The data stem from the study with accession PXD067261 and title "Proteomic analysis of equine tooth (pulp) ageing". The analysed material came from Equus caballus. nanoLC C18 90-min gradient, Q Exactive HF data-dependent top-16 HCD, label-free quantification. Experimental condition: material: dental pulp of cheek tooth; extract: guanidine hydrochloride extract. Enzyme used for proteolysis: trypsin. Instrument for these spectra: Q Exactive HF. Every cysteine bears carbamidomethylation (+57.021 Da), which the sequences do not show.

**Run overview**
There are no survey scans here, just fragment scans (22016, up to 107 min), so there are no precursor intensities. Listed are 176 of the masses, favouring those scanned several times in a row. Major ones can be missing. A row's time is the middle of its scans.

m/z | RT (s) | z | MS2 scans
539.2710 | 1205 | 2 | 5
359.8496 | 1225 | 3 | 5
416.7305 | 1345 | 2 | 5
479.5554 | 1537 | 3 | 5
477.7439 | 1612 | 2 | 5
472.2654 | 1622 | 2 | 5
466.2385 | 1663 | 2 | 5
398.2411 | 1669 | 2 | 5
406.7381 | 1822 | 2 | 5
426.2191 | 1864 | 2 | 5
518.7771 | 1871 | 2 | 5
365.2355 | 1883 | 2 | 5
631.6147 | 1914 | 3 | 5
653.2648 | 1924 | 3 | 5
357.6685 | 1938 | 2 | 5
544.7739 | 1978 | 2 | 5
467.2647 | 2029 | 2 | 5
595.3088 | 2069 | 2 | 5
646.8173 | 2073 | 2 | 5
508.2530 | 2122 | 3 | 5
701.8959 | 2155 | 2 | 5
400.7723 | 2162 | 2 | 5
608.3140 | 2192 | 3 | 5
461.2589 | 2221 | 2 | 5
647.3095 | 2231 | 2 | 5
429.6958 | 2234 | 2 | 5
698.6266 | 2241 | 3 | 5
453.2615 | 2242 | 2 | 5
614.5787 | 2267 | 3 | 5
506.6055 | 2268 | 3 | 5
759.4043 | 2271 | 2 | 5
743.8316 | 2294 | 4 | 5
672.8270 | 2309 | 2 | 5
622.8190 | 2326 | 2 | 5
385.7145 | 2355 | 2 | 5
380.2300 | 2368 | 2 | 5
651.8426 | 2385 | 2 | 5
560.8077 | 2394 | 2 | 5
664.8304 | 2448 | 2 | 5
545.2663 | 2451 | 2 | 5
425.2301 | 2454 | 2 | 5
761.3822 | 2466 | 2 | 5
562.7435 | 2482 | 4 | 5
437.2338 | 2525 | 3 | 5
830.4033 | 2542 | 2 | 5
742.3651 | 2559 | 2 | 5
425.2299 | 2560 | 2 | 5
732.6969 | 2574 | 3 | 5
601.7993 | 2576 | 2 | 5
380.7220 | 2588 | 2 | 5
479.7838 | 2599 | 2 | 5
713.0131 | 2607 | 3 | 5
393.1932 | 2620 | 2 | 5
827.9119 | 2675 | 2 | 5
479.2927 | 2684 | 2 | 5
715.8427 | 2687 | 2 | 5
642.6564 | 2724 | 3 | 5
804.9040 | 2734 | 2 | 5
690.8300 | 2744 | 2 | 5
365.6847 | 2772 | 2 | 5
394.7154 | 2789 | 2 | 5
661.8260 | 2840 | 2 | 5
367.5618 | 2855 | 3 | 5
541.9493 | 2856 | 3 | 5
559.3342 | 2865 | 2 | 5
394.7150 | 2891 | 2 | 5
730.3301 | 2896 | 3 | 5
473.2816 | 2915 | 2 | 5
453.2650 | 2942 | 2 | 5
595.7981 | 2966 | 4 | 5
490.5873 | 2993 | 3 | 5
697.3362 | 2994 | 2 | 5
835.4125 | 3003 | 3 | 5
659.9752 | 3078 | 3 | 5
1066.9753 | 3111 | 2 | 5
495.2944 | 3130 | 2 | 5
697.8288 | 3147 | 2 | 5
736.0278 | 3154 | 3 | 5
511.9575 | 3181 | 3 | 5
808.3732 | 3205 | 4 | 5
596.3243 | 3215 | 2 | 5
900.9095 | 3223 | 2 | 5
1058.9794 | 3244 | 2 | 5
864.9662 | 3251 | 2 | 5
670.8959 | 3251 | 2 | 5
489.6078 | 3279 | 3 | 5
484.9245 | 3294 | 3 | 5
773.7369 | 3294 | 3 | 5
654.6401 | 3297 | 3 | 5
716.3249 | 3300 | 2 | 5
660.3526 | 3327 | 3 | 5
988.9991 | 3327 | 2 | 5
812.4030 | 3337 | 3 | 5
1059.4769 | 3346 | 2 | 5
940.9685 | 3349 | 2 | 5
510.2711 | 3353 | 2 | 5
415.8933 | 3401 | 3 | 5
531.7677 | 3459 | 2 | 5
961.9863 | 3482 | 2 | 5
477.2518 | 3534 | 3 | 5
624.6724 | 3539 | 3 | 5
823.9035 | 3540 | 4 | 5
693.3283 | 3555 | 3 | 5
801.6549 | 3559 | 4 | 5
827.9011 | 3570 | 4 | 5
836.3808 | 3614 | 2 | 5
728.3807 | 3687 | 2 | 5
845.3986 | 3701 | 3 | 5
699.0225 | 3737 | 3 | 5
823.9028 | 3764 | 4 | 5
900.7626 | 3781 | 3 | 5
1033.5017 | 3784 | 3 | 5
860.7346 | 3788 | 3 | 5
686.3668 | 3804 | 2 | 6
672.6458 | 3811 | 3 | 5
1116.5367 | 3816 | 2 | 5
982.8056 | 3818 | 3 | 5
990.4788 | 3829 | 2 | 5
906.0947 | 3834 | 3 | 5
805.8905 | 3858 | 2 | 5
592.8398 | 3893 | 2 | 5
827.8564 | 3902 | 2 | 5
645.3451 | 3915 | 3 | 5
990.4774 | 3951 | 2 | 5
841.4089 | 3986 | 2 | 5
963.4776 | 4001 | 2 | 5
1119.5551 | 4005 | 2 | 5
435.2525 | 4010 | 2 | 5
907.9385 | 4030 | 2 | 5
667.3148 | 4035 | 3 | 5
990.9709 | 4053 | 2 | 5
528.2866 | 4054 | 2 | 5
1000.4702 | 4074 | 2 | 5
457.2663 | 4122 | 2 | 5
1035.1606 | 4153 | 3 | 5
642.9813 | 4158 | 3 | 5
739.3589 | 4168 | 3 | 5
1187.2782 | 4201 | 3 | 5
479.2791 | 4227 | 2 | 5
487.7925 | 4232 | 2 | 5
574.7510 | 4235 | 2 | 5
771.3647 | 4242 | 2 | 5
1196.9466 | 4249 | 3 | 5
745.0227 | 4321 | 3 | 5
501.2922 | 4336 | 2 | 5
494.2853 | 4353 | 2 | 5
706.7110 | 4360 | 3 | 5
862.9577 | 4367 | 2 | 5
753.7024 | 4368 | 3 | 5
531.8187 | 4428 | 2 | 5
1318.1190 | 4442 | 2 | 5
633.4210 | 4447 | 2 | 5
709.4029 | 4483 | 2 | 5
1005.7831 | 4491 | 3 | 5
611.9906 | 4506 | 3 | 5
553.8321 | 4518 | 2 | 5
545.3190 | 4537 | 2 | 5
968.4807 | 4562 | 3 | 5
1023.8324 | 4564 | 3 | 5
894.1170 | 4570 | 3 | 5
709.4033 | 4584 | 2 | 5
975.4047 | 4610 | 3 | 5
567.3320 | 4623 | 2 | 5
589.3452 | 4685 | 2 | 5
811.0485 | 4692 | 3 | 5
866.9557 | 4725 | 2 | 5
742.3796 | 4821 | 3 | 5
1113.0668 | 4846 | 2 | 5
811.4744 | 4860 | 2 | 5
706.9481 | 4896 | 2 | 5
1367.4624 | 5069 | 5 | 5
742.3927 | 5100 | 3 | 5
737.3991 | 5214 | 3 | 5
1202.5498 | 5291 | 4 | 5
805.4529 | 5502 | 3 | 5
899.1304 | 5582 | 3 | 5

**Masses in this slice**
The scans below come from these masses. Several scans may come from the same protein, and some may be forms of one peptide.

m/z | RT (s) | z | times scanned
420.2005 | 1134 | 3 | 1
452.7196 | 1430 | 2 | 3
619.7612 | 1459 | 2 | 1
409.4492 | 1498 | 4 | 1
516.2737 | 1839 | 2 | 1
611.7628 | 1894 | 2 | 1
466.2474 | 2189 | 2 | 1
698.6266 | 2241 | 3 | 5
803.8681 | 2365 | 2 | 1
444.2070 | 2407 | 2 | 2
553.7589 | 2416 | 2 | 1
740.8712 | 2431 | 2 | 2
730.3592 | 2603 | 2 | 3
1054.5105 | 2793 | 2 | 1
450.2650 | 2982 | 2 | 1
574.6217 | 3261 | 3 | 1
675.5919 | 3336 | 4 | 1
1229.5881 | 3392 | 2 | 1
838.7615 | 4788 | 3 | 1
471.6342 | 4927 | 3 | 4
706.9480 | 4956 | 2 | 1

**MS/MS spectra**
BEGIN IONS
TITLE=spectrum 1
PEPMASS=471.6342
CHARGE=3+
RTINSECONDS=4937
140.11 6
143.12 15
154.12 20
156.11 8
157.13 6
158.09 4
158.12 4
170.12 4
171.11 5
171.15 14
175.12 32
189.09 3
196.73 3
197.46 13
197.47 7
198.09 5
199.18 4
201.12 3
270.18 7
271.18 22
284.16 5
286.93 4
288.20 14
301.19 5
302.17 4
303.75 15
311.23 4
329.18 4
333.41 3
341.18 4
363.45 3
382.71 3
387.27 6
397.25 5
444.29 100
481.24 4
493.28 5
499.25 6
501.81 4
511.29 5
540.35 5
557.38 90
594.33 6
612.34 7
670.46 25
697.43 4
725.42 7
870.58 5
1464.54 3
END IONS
Peak assignments: 175.12 is y1 +R, 288.20 is y2 +I, 387.27 is y3 +V, 444.29 is y4 +G, 557.38 is y5 +L, 670.46 is y6 +I, 870.58 is y8 +SL, 171.11 is b2 +IG, 329.18 is b4 +TG, 158.09 is y1-NH3, 271.18 is y2-NH3, 540.35 is y5-NH3, 612.34 is b7-H2O, 725.42 is b8-H2O, 143.12 is a2, 301.19 is a4, 189.09 is TS internal, 201.12 is SL internal, 270.18 is LGV internal, 284.16 is ITS-H2O internal, 302.17 is ITS internal
Interpretation: IGTGITSLILGVIR
Conf.: 99%
Protein: Resistin (RETN, F6W1S0)

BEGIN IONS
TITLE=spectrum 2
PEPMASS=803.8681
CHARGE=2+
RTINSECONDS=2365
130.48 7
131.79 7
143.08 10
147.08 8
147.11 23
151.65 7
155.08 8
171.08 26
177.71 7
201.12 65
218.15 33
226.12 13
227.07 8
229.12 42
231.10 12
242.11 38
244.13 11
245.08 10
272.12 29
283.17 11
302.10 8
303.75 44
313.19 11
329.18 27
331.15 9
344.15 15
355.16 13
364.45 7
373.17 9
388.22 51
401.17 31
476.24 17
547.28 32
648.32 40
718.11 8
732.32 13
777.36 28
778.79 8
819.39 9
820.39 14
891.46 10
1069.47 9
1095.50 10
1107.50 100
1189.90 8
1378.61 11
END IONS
Peak assignments: 147.11 is y1 +K, 218.15 is y2 +A, 476.24 is y4 +EE, 547.28 is y5 +A, 648.32 is y6 +T, 777.36 is y7 +E, 1107.50 is y10 +GCL, 1378.61 is y13 +DGV, 229.12 is b2 +VE, 344.15 is b3 +D, 401.17 is b4 +G, 329.18 is y3-H2O, 201.12 is a2, 373.17 is a4, 227.07 is ED-H2O internal, 231.10 is ET internal, 245.08 is ED internal, 272.12 is DGV internal, 302.10 is EDG internal, 331.15 is GCL internal
Interpretation: VEDGVGCLETAEEAK
Conf.: 99%
Protein: Myosin-9 (MYH9, F6X485)

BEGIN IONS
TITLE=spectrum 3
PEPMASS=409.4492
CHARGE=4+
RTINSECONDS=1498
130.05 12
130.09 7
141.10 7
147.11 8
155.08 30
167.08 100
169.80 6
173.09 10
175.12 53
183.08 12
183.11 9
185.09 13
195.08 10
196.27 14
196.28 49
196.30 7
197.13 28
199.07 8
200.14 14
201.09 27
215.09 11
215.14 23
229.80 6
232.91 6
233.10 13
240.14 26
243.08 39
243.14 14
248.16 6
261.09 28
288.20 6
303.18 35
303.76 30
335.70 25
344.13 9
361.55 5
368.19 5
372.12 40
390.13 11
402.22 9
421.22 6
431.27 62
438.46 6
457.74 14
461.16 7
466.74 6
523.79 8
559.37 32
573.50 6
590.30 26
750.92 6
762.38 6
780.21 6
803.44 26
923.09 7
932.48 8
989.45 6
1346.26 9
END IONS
Peak assignments: 175.12 is y1 +R, 303.18 is y2 +Q, 431.27 is y3 +K, 559.37 is y4 +K, 803.44 is y6 +DE, 402.22 is y6^2, 932.48 is y7 +E, 466.74 is y7^2, 261.09 is b2 +EM, 390.13 is b3 +E, 335.70 is y5-H2O^2, 457.74 is y7-H2O^2, 243.08 is b2-H2O, 372.12 is b3-H2O, 233.10 is a2, 173.09 is EA-CO internal, 183.08 is EA-H2O internal, 201.09 is EA internal, 215.14 is EL-CO internal, 243.14 is EL internal
Interpretation: EMEAELEDEKKQR
Conf.: 99%
Protein: Myosin-9 (MYH9, F6X485)

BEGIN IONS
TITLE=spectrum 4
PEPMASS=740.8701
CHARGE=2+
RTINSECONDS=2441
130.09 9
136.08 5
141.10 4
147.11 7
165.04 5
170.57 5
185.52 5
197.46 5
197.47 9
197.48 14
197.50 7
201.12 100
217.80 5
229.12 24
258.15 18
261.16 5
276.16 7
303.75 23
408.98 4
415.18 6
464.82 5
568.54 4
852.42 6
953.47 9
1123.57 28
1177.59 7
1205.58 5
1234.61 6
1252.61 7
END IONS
Peak assignments: 147.11 is y1 +K, 276.16 is y2 +E, 852.42 is y6, 953.47 is y7 +T, 1123.57 is y9 +GL, 1252.61 is y10 +E, 229.12 is b2 +DL, 415.18 is b4 +EG, 1205.58 is b10, 130.09 is y1-NH3, 258.15 is y2-H2O, 1234.61 is y10-H2O, 201.12 is a2, 1177.59 is a10, 136.08 is immonium Y
Interpretation: DLEGLTQRYEEK
Conf.: 99%
Protein: Myosin-9 (MYH9, F6X485)

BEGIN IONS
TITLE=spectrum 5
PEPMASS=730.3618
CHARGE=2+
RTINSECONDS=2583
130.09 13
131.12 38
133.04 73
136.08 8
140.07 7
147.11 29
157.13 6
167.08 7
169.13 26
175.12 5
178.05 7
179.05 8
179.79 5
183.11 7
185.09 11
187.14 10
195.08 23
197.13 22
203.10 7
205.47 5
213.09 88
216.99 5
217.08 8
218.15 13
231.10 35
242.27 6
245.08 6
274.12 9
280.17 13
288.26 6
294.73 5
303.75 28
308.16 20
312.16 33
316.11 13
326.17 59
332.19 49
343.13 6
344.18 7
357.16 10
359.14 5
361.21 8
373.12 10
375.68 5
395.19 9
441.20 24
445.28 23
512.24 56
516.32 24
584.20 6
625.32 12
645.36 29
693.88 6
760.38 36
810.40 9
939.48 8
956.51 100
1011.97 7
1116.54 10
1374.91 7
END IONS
Peak assignments: 147.11 is y1 +K, 218.15 is y2 +A, 332.19 is y3 +N, 445.28 is y4 +I, 516.32 is y5 +A, 645.36 is y6 +E, 760.38 is y7 +D, 956.51 is y9 +PV, 1116.54 is y10 +C, 231.10 is b2 +ET, 344.18 is b3 +L, 130.09 is y1-NH3, 939.48 is y9-NH3, 213.09 is b2-H2O, 326.17 is b3-H2O, 203.10 is a2, 169.13 is PV-CO internal, 197.13 is PV internal, 217.08 is DE-CO internal, 245.08 is DE internal, 274.12 is LC internal, 312.16 is PVD internal, 316.11 is DEA internal, 357.16 is CPV internal, 441.20 is PVDE internal, 512.24 is PVDEA internal, 625.32 is PVDEAI internal, 133.04 is immonium C(cam)
Interpretation: ETLCPVDEAINAK
Conf.: 99%
Protein: Resistin (RETN, F6W1S0)

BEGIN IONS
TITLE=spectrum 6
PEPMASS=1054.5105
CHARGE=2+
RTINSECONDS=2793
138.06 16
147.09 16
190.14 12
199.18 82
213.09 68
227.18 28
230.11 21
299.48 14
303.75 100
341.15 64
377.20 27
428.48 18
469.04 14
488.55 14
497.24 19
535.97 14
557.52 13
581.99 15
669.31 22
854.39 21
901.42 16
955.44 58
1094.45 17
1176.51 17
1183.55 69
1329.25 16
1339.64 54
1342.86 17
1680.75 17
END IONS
Peak assignments: 377.20 is y3 +TEK, 669.31 is y5 +YE, 854.39 is y7 +GQ, 955.44 is y8 +T, 1183.55 is y10 +EV, 1339.64 is y12 +GV, 227.18 is b2 +LL, 199.18 is a2, 213.09 is DP internal, 341.15 is PDQ internal, 497.24 is PDQGV internal
Interpretation: LLSDPDQGVEVTGQYETEK
Conf.: 90%
Protein: Inter-alpha-trypsin inhibitor heavy chain 4 (ITIH4, A0A3Q2H3F6)

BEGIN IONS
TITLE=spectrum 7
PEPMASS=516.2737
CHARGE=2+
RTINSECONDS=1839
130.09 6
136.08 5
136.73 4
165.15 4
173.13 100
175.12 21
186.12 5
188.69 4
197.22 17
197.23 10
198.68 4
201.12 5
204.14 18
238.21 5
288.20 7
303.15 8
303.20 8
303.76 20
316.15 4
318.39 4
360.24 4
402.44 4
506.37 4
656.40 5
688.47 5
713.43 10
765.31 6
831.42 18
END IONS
Peak assignments: 204.14 is y2 +GK, 303.20 is y3 +V, 831.42 is y8, 201.12 is b2 +SL, 316.15 is b3 +D, 130.09 is y1-NH3, 186.12 is y2-H2O, 173.13 is a2
Interpretation: SLDEANVVGK
Conf.: 90%
Protein: Phospholipid scramblase (PLSCR1, F6S4G6)

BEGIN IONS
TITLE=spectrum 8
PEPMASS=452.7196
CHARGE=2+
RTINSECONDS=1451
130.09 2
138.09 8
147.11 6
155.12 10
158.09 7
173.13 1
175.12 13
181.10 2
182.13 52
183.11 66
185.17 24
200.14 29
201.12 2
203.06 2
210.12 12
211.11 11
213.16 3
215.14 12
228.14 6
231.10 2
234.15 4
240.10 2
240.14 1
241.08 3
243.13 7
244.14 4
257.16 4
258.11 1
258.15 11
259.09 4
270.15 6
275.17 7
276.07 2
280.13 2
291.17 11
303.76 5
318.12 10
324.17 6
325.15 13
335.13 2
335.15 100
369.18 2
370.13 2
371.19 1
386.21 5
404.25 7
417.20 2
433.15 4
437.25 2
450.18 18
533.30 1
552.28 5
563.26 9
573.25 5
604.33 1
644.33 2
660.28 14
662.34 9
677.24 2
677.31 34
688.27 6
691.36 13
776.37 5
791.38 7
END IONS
Peak assignments: 175.12 is y1 +R, 335.15 is y2 +C, 450.18 is y3 +D, 563.26 is y4 +L, 677.31 is y5 +N, 776.37 is y6 +V, 228.14 is b2 +QV, 158.09 is y1-NH3, 318.12 is y2-NH3, 433.15 is y3-NH3, 660.28 is y5-NH3, 210.12 is b2-H2O, 211.11 is b2-NH3, 324.17 is b3-H2O, 325.15 is b3-NH3, 437.25 is b4-H2O, 552.28 is b5-H2O, 200.14 is a2, 276.07 is DC internal
Interpretation: QVNLDCR
Conf.: 99%
Protein: Resistin (RETN, F6W1S0)

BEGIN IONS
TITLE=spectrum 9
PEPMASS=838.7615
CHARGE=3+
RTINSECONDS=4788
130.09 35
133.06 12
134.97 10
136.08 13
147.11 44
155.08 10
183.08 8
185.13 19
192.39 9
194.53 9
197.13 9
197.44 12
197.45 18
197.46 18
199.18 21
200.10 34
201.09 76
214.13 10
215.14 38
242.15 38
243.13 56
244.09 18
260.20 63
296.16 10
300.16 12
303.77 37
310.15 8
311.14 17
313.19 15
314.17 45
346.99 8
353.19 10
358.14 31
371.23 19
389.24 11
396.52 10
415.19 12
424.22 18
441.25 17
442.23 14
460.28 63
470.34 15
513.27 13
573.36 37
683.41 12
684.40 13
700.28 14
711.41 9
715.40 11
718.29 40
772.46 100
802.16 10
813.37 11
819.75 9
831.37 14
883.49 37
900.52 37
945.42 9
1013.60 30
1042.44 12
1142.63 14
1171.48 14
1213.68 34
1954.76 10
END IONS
Peak assignments: 147.11 is y1 +K, 260.20 is y2 +L, 389.24 is y3 +E, 460.28 is y4 +A, 573.36 is y5 +I, 772.46 is y7 +AQ, 900.52 is y8 +Q, 1013.60 is y9 +L, 1213.68 is y11 +AE, 243.13 is b2 +LE, 300.16 is b3 +G, 415.19 is b4 +D, 718.29 is b7 +STD, 831.37 is b8 +L, 945.42 is b9 +N, 130.09 is y1-NH3, 371.23 is y3-H2O, 683.41 is y6-H2O, 684.40 is y6-NH3, 883.49 is y8-NH3, 700.28 is b7-H2O, 813.37 is b8-H2O, 1042.44 is b10-H2O, 1171.48 is b11-NH3, 215.14 is a2, 183.08 is AE-H2O internal, 185.13 is IA internal, 200.10 is QA internal, 201.09 is AE internal, 242.15 is QI internal, 244.09 is DQ internal, 296.16 is IAE-H2O internal, 313.19 is QIA internal, 314.17 is IAE internal, 358.14 is NDQ internal, 441.25 is LQAQ internal, 442.23 is QIAE internal
Interpretation: LEGDSTDLNDQIAELQAQIAELK
Conf.: 99%
Protein: Myosin-9 (MYH9, F6X485)

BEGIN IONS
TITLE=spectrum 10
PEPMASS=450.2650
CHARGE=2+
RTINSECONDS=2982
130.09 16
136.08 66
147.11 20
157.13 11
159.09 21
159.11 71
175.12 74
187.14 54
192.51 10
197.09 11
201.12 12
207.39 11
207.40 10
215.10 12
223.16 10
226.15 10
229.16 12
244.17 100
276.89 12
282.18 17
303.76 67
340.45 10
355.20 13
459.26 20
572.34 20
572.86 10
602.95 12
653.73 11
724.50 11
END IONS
Peak assignments: 147.11 is y1 +K, 244.17 is y2 +P, 459.26 is y4 +SQ, 572.34 is y5 +L, 215.10 is b2 +(+42.01)-AT, 130.09 is y1-NH3, 226.15 is y2-H2O, 355.20 is y3-NH3, 197.09 is b2-H2O
Interpretation: (+42.01)-ATLLSQPK
Conf.: 99%
Protein: Protein unc-13 homolog D (UNC13D, F7AZ96)

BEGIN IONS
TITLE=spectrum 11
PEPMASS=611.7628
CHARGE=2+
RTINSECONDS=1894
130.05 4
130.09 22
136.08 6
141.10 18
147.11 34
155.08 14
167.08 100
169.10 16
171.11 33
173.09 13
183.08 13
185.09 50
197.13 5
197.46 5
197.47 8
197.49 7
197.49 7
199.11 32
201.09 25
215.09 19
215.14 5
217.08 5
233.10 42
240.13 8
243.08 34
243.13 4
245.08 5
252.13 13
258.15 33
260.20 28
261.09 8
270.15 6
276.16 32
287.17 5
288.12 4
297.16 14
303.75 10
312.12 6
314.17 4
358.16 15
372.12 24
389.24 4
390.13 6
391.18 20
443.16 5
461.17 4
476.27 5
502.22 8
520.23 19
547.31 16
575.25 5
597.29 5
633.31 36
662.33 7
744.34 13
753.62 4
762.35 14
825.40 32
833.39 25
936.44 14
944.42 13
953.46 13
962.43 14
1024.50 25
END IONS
Compared with scan 3, the neutral mass is about 412.26 Da lighter. The peaks in common include that scan's b2 and b3. Moved by the same mass: scan 3's y4 to 147.11 (y1 here), y6 to 391.18 (y3 here), y7 to 520.23 (y4 here).
Peak assignments: 147.11 is y1 +K, 276.16 is y2 +E, 391.18 is y3 +D, 520.23 is y4 +E, 633.31 is y5 +L, 762.35 is y6 +E, 833.39 is y7 +A, 962.43 is y8 +E, 261.09 is b2 +EM, 390.13 is b3 +E, 461.17 is b4 +A, 130.09 is y1-NH3, 258.15 is y2-H2O, 502.22 is y4-H2O, 744.34 is y6-H2O, 944.42 is y8-H2O, 243.08 is b2-H2O, 372.12 is b3-H2O, 443.16 is b4-H2O, 233.10 is a2, 314.17 is AEL internal, 358.16 is LED internal
Interpretation: EMEAELEDEK
Conf.: 99%
Protein: Myosin-9 (MYH9, F6X485)
Apparently also in the isolation window: TPAQYDASELK/2 at m/z 611.80, with 199.11 is b2, 260.20 is y2, 270.15 is b3, 389.24 is y3, 476.27 is y4, 547.31 is y5, 662.33 is y6, 825.40 is y7, 953.46 is y8, 1024.50 is y9

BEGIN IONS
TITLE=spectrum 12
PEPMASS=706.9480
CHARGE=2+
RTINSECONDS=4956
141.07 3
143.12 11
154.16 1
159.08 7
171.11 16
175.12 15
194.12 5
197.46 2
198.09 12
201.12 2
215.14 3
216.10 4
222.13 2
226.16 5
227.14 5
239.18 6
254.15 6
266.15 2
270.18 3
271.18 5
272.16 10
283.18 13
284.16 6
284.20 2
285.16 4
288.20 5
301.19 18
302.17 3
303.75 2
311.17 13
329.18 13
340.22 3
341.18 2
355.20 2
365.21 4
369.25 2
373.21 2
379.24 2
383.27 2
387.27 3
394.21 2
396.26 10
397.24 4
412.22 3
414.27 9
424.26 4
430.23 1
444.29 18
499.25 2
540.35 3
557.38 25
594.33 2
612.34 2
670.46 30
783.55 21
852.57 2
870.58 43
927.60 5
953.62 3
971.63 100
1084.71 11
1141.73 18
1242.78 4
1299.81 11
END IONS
Same neutral mass as scan 1, at another charge and at about the same time. Shared peaks include scan 1's b4, y1, y2, y3, y4, y5, y6 and y8.
Peak assignments: 175.12 is y1 +R, 288.20 is y2 +I, 387.27 is y3 +V, 444.29 is y4 +G, 557.38 is y5 +L, 670.46 is y6 +I, 783.55 is y7 +L, 870.58 is y8 +S, 971.63 is y9 +T, 1084.71 is y10 +I, 1141.73 is y11 +G, 1242.78 is y12 +T, 1299.81 is y13 +G, 171.11 is b2 +IG, 272.16 is b3 +T, 329.18 is b4 +G, 271.18 is y2-NH3, 540.35 is y5-NH3, 852.57 is y8-H2O, 953.62 is y9-H2O, 254.15 is b3-H2O, 311.17 is b4-H2O, 424.26 is b5-H2O, 612.34 is b7-H2O, 143.12 is a2, 301.19 is a4, 141.07 is GT-H2O internal, 159.08 is GT internal, 198.09 is GTG-H2O internal, 201.12 is SL internal, 215.14 is IT internal, 216.10 is GTG internal, 270.18 is LGV internal, 284.16 is ITS-H2O internal, 284.20 is ILG internal, 302.17 is ITS internal, 373.21 is TGIT internal, 383.27 is ILGV internal
Interpretation: IGTGITSLILGVIR
Conf.: 99%
Protein: Resistin (RETN, F6W1S0)

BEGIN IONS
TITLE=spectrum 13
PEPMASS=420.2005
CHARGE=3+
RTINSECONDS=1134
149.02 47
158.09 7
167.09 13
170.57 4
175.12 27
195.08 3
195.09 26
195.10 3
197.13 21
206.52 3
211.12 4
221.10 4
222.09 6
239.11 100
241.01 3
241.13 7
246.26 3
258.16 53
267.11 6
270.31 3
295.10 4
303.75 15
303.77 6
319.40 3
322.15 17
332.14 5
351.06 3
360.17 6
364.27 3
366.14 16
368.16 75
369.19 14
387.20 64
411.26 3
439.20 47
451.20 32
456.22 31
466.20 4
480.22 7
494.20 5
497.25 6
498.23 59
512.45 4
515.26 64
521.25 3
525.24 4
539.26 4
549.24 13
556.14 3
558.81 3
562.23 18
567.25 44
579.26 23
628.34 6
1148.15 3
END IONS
Peak assignments: 175.12 is y1 +R, 322.15 is y2 +M(+15.99), 451.20 is y3 +E, 579.26 is y4 +Q, 239.11 is b2 +TH, 368.16 is b3 +E, 439.20 is b4 +A, 567.25 is b5 +Q, 158.09 is y1-NH3, 258.16 is y2-CH4SO, 387.20 is y3-CH4SO, 515.26 is y4-CH4SO, 562.23 is y4-NH3, 628.34 is y5-CH4SO, 221.10 is b2-H2O, 549.24 is b5-H2O, 211.12 is a2, 539.26 is a5, 267.11 is HE internal, 466.20 is HEAQ internal
Interpretation: THEAQIQEM(+15.99)R
Conf.: 99%
Protein: Myosin-9 (MYH9, F6X485)

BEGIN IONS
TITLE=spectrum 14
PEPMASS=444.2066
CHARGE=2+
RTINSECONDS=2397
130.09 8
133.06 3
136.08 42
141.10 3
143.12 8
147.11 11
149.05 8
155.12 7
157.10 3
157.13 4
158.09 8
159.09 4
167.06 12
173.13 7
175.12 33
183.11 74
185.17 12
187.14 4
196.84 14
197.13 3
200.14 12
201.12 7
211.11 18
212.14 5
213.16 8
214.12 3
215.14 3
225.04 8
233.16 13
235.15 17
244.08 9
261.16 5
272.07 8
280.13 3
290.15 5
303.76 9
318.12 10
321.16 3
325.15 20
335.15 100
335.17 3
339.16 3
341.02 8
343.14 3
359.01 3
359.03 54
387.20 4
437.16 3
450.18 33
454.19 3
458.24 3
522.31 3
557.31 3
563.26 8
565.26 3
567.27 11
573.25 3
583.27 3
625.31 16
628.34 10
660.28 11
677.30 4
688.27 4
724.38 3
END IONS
Against scan 8, this peptide measures about 17.03 Da lighter. The peaks in common include that scan's y1, y2, y3, y4 and y5. Moved by the same mass: scan 8's b2 to 211.11.
Peak assignments: 175.12 is y1 +R, 335.15 is y2 +C, 450.18 is y3 +D, 563.26 is y4 +L, 677.30 is y5 +N, 211.11 is b2 +(-17.03)-QV, 325.15 is b3 +N, 158.09 is y1-NH3, 318.12 is y2-NH3, 660.28 is y5-NH3, 183.11 is a2, 214.12 is VN internal
Interpretation: (-17.03)-QVNLDCR
Conf.: 99%
Protein: Resistin (RETN, F6W1S0)

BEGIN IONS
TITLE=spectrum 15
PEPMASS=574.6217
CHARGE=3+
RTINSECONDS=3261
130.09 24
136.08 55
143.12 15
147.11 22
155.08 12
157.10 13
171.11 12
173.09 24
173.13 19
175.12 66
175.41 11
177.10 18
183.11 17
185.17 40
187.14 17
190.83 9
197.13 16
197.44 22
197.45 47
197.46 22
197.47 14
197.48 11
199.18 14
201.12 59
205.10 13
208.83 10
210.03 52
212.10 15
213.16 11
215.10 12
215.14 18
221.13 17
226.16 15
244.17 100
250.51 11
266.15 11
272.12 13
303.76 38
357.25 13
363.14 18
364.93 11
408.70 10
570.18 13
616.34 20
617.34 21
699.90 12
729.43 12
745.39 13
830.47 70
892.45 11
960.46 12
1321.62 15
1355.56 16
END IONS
Peak assignments: 147.11 is y1 +K, 244.17 is y2 +P, 357.25 is y3 +L, 617.34 is y5 +ME, 745.39 is y6 +Q, 892.45 is y7 +F, 130.09 is y1-NH3, 226.16 is y2-H2O, 173.09 is a2
Interpretation: AETVQEATFQMELPK
Conf.: 95%
Protein: Inter-alpha-trypsin inhibitor heavy chain 4 (ITIH4, A0A3Q2H3F6)

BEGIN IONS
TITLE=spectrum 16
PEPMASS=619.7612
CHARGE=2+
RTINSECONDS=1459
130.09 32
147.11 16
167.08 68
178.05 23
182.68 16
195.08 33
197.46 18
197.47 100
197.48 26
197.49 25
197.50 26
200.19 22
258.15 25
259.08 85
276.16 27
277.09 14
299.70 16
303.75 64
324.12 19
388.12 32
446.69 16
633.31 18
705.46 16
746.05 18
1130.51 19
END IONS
Against scan 11, the neutral mass is about 16.00 Da heavier. Recurring here: that scan's y1, y2 and y5. Shifted by that mass: that scan's b2 to 277.09.
Peak assignments: 147.11 is y1 +K, 276.16 is y2 +E, 633.31 is y5 +LED, 277.09 is b2 +EM(+15.99), 130.09 is y1-NH3, 258.15 is y2-H2O, 259.08 is b2-H2O, 388.12 is b3-H2O
Interpretation: EM(+15.99)EAELEDEK
Conf.: 90%
Protein: Myosin-9 (MYH9, F6X485)

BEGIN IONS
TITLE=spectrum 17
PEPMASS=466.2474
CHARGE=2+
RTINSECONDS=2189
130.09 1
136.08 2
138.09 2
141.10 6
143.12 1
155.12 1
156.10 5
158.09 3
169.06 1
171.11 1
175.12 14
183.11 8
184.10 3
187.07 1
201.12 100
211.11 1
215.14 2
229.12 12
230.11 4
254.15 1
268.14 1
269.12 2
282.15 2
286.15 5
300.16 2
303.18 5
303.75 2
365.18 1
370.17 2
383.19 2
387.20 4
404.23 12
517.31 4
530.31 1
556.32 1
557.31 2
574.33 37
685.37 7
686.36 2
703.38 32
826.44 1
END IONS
Relative to scan 4, this peptide measures about 549.25 Da lighter. Shared peaks include scan 4's b2. Shifted by that mass: scan 4's y6 to 303.18 (y2 here), y7 to 404.23 (y3 here), y9 to 574.33 (y5 here), y10 to 703.38 (y6 here).
Peak assignments: 175.12 is y1 +R, 303.18 is y2 +Q, 404.23 is y3 +T, 517.31 is y4 +L, 574.33 is y5 +G, 703.38 is y6 +E, 229.12 is b2 +DL, 158.09 is y1-NH3, 286.15 is y2-NH3, 387.20 is y3-NH3, 556.32 is y5-H2O, 557.31 is y5-NH3, 685.37 is y6-H2O, 211.11 is b2-H2O, 201.12 is a2, 143.12 is GL-CO internal, 169.06 is EG-H2O internal, 171.11 is GL internal, 187.07 is EG internal, 215.14 is LT internal, 230.11 is TQ internal, 282.15 is LEG-H2O internal, 300.16 is LEG internal
Interpretation: DLEGLTQR
Conf.: 99%
Protein: Myosin-9 (MYH9, F6X485)

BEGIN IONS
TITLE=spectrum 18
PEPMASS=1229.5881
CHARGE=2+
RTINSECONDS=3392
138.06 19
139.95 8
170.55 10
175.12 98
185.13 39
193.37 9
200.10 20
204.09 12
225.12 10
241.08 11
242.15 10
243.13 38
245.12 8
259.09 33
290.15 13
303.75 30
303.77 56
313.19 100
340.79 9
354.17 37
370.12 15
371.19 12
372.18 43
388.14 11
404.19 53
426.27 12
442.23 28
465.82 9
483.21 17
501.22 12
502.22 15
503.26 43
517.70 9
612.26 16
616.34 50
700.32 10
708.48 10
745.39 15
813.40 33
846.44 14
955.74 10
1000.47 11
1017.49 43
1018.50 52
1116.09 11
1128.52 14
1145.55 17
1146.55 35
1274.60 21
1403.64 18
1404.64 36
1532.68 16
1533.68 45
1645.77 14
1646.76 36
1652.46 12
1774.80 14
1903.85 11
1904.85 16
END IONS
Peak assignments: 175.12 is y1 +R, 290.15 is y2 +D, 404.19 is y3 +N, 503.26 is y4 +V, 616.34 is y5 +L, 745.39 is y6 +E, 846.44 is y7 +T, 1017.49 is y9 +GN, 1145.55 is y10 +Q, 1274.60 is y11 +E, 1403.64 is y12 +E, 1532.68 is y13 +E, 1645.77 is y14 +L, 1774.80 is y15 +E, 1903.85 is y16 +E, 185.13 is b2 +IA, 313.19 is b3 +Q, 426.27 is b4 +L, 813.40 is b7 +EEE, 1000.47 is y9-NH3, 1128.52 is y10-NH3, 200.10 is AQ internal, 225.12 is LE-H2O internal, 241.08 is EE-H2O internal, 242.15 is QL internal, 243.13 is LE internal, 259.09 is EE internal, 354.17 is LEE-H2O internal, 370.12 is EEE-H2O internal, 371.19 is QLE internal, 372.18 is LEE internal, 388.14 is EEE internal, 442.23 is AQLE internal, 501.22 is LEEE internal, 1018.50 is y9 iso1, 1904.85 is y16 iso1
Interpretation: IAQLEEELEEEQGNTELVNDR
Conf.: 99%
Protein: Myosin-9 (MYH9, F6X485)

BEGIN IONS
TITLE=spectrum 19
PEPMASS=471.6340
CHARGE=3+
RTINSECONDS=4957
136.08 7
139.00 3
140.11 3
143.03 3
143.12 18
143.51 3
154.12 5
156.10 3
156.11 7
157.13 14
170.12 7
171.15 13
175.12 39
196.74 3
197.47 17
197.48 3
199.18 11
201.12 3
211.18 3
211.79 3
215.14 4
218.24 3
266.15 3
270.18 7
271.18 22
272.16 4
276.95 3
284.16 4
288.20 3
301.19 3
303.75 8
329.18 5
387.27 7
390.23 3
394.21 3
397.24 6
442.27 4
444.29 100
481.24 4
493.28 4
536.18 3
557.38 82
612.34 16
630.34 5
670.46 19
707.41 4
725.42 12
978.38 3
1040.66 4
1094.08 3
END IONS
The same precursor as scan 1 and at about the same time. The peaks in common include scan 1's b4, y1, y2, y3, y4, y5 and y6.
Peak assignments: 175.12 is y1 +R, 288.20 is y2 +I, 387.27 is y3 +V, 444.29 is y4 +G, 557.38 is y5 +L, 670.46 is y6 +I, 272.16 is b3 +IGT, 329.18 is b4 +G, 442.27 is b5 +I, 630.34 is b7 +TS, 271.18 is y2-NH3, 612.34 is b7-H2O, 725.42 is b8-H2O, 143.12 is a2, 301.19 is a4, 201.12 is SL internal, 215.14 is IT internal, 270.18 is LGV internal
Interpretation: IGTGITSLILGVIR
Conf.: 99%
Protein: Resistin (RETN, F6W1S0)

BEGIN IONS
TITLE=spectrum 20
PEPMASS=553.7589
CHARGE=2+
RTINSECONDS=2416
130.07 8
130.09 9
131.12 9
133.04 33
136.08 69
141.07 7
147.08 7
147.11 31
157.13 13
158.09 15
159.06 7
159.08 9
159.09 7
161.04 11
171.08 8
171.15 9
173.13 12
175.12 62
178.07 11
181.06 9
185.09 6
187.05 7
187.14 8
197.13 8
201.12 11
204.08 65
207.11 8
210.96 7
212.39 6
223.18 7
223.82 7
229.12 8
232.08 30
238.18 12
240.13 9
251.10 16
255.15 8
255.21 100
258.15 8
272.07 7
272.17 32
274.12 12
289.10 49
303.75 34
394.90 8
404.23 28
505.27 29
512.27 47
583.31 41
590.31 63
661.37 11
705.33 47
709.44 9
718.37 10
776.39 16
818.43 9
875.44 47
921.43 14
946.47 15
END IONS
Peak assignments: 175.12 is y1 +R, 404.23 is y4 +TGA, 590.31 is y5 +W, 705.33 is y6 +D, 875.44 is y8 +GI, 946.47 is y9 +A, 232.08 is b2 +CA, 289.10 is b3 +G, 158.09 is y1-NH3, 133.04 is a1, 204.08 is a2, 159.09 is immonium W
Interpretation: CAGIDWTGAR
Conf.: 99%
Protein: Resistin (RETN, F6W1S0)

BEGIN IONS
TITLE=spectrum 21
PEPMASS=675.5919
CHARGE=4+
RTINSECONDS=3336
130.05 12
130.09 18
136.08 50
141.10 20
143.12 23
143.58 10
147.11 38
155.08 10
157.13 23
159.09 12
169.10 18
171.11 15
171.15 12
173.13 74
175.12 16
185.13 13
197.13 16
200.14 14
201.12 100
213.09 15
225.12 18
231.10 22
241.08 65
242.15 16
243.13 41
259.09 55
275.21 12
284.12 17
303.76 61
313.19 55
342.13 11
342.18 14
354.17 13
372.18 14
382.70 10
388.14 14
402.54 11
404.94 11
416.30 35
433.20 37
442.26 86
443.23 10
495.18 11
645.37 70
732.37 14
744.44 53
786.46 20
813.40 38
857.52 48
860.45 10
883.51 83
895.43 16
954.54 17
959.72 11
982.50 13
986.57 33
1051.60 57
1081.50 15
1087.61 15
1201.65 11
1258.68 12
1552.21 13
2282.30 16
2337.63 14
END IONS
Against scan 18, the neutral mass is about 241.18 Da heavier. Recurring here: scan 18's b2, b3 and b7. Moved by the same mass: that scan's y1 to 416.30 (y3 here), y3 to 645.37 (y5 here), y4 to 744.44 (y6 here), y5 to 857.52 (y7 here), y6 to 986.57 (y8 here).
Peak assignments: 147.11 is y1 +K, 416.30 is y3 +RL, 645.37 is y5 +ND, 744.44 is y6 +V, 857.52 is y7 +L, 986.57 is y8 +E, 1087.61 is y9 +T, 1201.65 is y10 +N, 1258.68 is y11 +G, 185.13 is b2 +IA, 313.19 is b3 +Q, 813.40 is b7, 130.09 is y1-NH3, 200.14 is y3-NH3^2, 157.13 is a2, 354.17 is LEE-H2O internal, 372.18 is LEE internal, 388.14 is EEE internal
Interpretation: IAQLEEELEEEQGNTELVNDRLK
Conf.: 99%
Protein: Myosin-9 (MYH9, F6X485)

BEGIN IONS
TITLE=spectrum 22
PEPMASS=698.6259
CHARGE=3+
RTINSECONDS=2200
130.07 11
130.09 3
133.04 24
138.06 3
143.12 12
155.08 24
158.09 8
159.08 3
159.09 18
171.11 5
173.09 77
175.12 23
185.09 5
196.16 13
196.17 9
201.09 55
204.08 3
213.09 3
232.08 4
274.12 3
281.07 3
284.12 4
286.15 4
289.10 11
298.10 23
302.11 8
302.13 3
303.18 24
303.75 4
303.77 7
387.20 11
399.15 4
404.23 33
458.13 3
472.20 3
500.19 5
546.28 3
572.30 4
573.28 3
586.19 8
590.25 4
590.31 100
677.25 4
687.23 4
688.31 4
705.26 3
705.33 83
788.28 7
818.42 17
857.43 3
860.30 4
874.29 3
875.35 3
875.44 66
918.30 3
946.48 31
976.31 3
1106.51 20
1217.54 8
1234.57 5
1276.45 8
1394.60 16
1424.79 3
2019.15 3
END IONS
Relative to scan 20, the neutral mass is about 987.35 Da heavier. The peaks in common include scan 20's y1, y4, y5, y6, y8 and y9. Shifted by that mass: scan 20's b3 to 1276.45 (b11 here).
Peak assignments: 175.12 is y1 +R, 303.18 is y3 +GA, 404.23 is y4 +T, 590.31 is y5 +W, 705.33 is y6 +D, 818.42 is y7 +I, 875.44 is y8 +G, 946.48 is y9 +A, 1106.51 is y10 +C, 1234.57 is y11 +Q, 1394.60 is y12 +C, 201.09 is b2 +AE, 302.13 is b3 +T, 860.30 is b7, 1276.45 is b11, 158.09 is y1-NH3, 286.15 is y3-NH3, 387.20 is y4-NH3, 572.30 is y5-H2O, 573.28 is y5-NH3, 688.31 is y6-NH3, 857.43 is y8-H2O, 1217.54 is y11-NH3, 284.12 is b3-H2O, 173.09 is a2, 143.12 is GI-CO internal, 159.08 is TG internal, 171.11 is GI internal, 204.08 is CA-CO internal, 232.08 is CA internal, 274.12 is DW-CO internal, 289.10 is CQ internal, 298.10 is CH internal, 302.11 is DW internal, 399.15 is TCH internal, 458.13 is CHC internal, 500.19 is TTCH internal, 586.19 is CHCQ internal, 133.04 is immonium C(cam), 159.09 is immonium W
Interpretation: AETTCHCQCAGIDWTGAR
Conf.: 99%
Protein: Resistin (RETN, F6W1S0)

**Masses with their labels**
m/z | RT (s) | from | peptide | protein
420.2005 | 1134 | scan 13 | THEAQIQEM(+15.99)R | MYH9
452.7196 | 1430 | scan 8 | QVNLDCR | RETN
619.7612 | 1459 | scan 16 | EM(+15.99)EAELEDEK | MYH9
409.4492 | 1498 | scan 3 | EMEAELEDEKKQR | MYH9
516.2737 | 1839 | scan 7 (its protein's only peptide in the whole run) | SLDEANVVGK | PLSCR1 (rests on one peptide)
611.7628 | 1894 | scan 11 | EMEAELEDEK | MYH9
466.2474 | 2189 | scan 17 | DLEGLTQR | MYH9
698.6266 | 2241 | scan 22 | AETTCHCQCAGIDWTGAR | RETN
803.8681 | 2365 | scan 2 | VEDGVGCLETAEEAK | MYH9
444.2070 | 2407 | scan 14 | (-17.03)-QVNLDCR | RETN
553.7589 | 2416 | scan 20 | CAGIDWTGAR | RETN
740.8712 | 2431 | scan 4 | DLEGLTQRYEEK | MYH9
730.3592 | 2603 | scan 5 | ETLCPVDEAINAK | RETN
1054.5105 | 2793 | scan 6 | LLSDPDQGVEVTGQYETEK | ITIH4
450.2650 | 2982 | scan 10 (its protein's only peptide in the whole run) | (+42.01)-ATLLSQPK | UNC13D (rests on one peptide)
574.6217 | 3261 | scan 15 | AETVQEATFQMELPK | ITIH4
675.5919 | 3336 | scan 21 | IAQLEEELEEEQGNTELVNDRLK | MYH9
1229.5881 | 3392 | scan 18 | IAQLEEELEEEQGNTELVNDR | MYH9
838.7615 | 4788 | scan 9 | LEGDSTDLNDQIAELQAQIAELK | MYH9
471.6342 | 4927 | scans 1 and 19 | IGTGITSLILGVIR | RETN
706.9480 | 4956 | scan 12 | IGTGITSLILGVIR | RETN

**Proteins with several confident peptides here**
- Scans 1, 5, 8, 12, 14, 19, 20 and 22: 5 peptides of Resistin (RETN, F6W1S0). These scans cover residues 123-156 and 189-206 of its 214 residues.
- Scans 2, 3, 4, 9, 11, 13, 16, 17, 18 and 21: 9 peptides of Myosin-9 (MYH9, F6X485). These scans cover residues 1074-1096, 1203-1212, 1394-1408, 1414-1425, 1614-1626 and 1752-1774 of its 1981 residues.
- Scans 6 and 15: 2 peptides of Inter-alpha-trypsin inhibitor heavy chain 4 (ITIH4, A0A3Q2H3F6). These scans cover residues 137-151 and 813-831 of its 984 residues.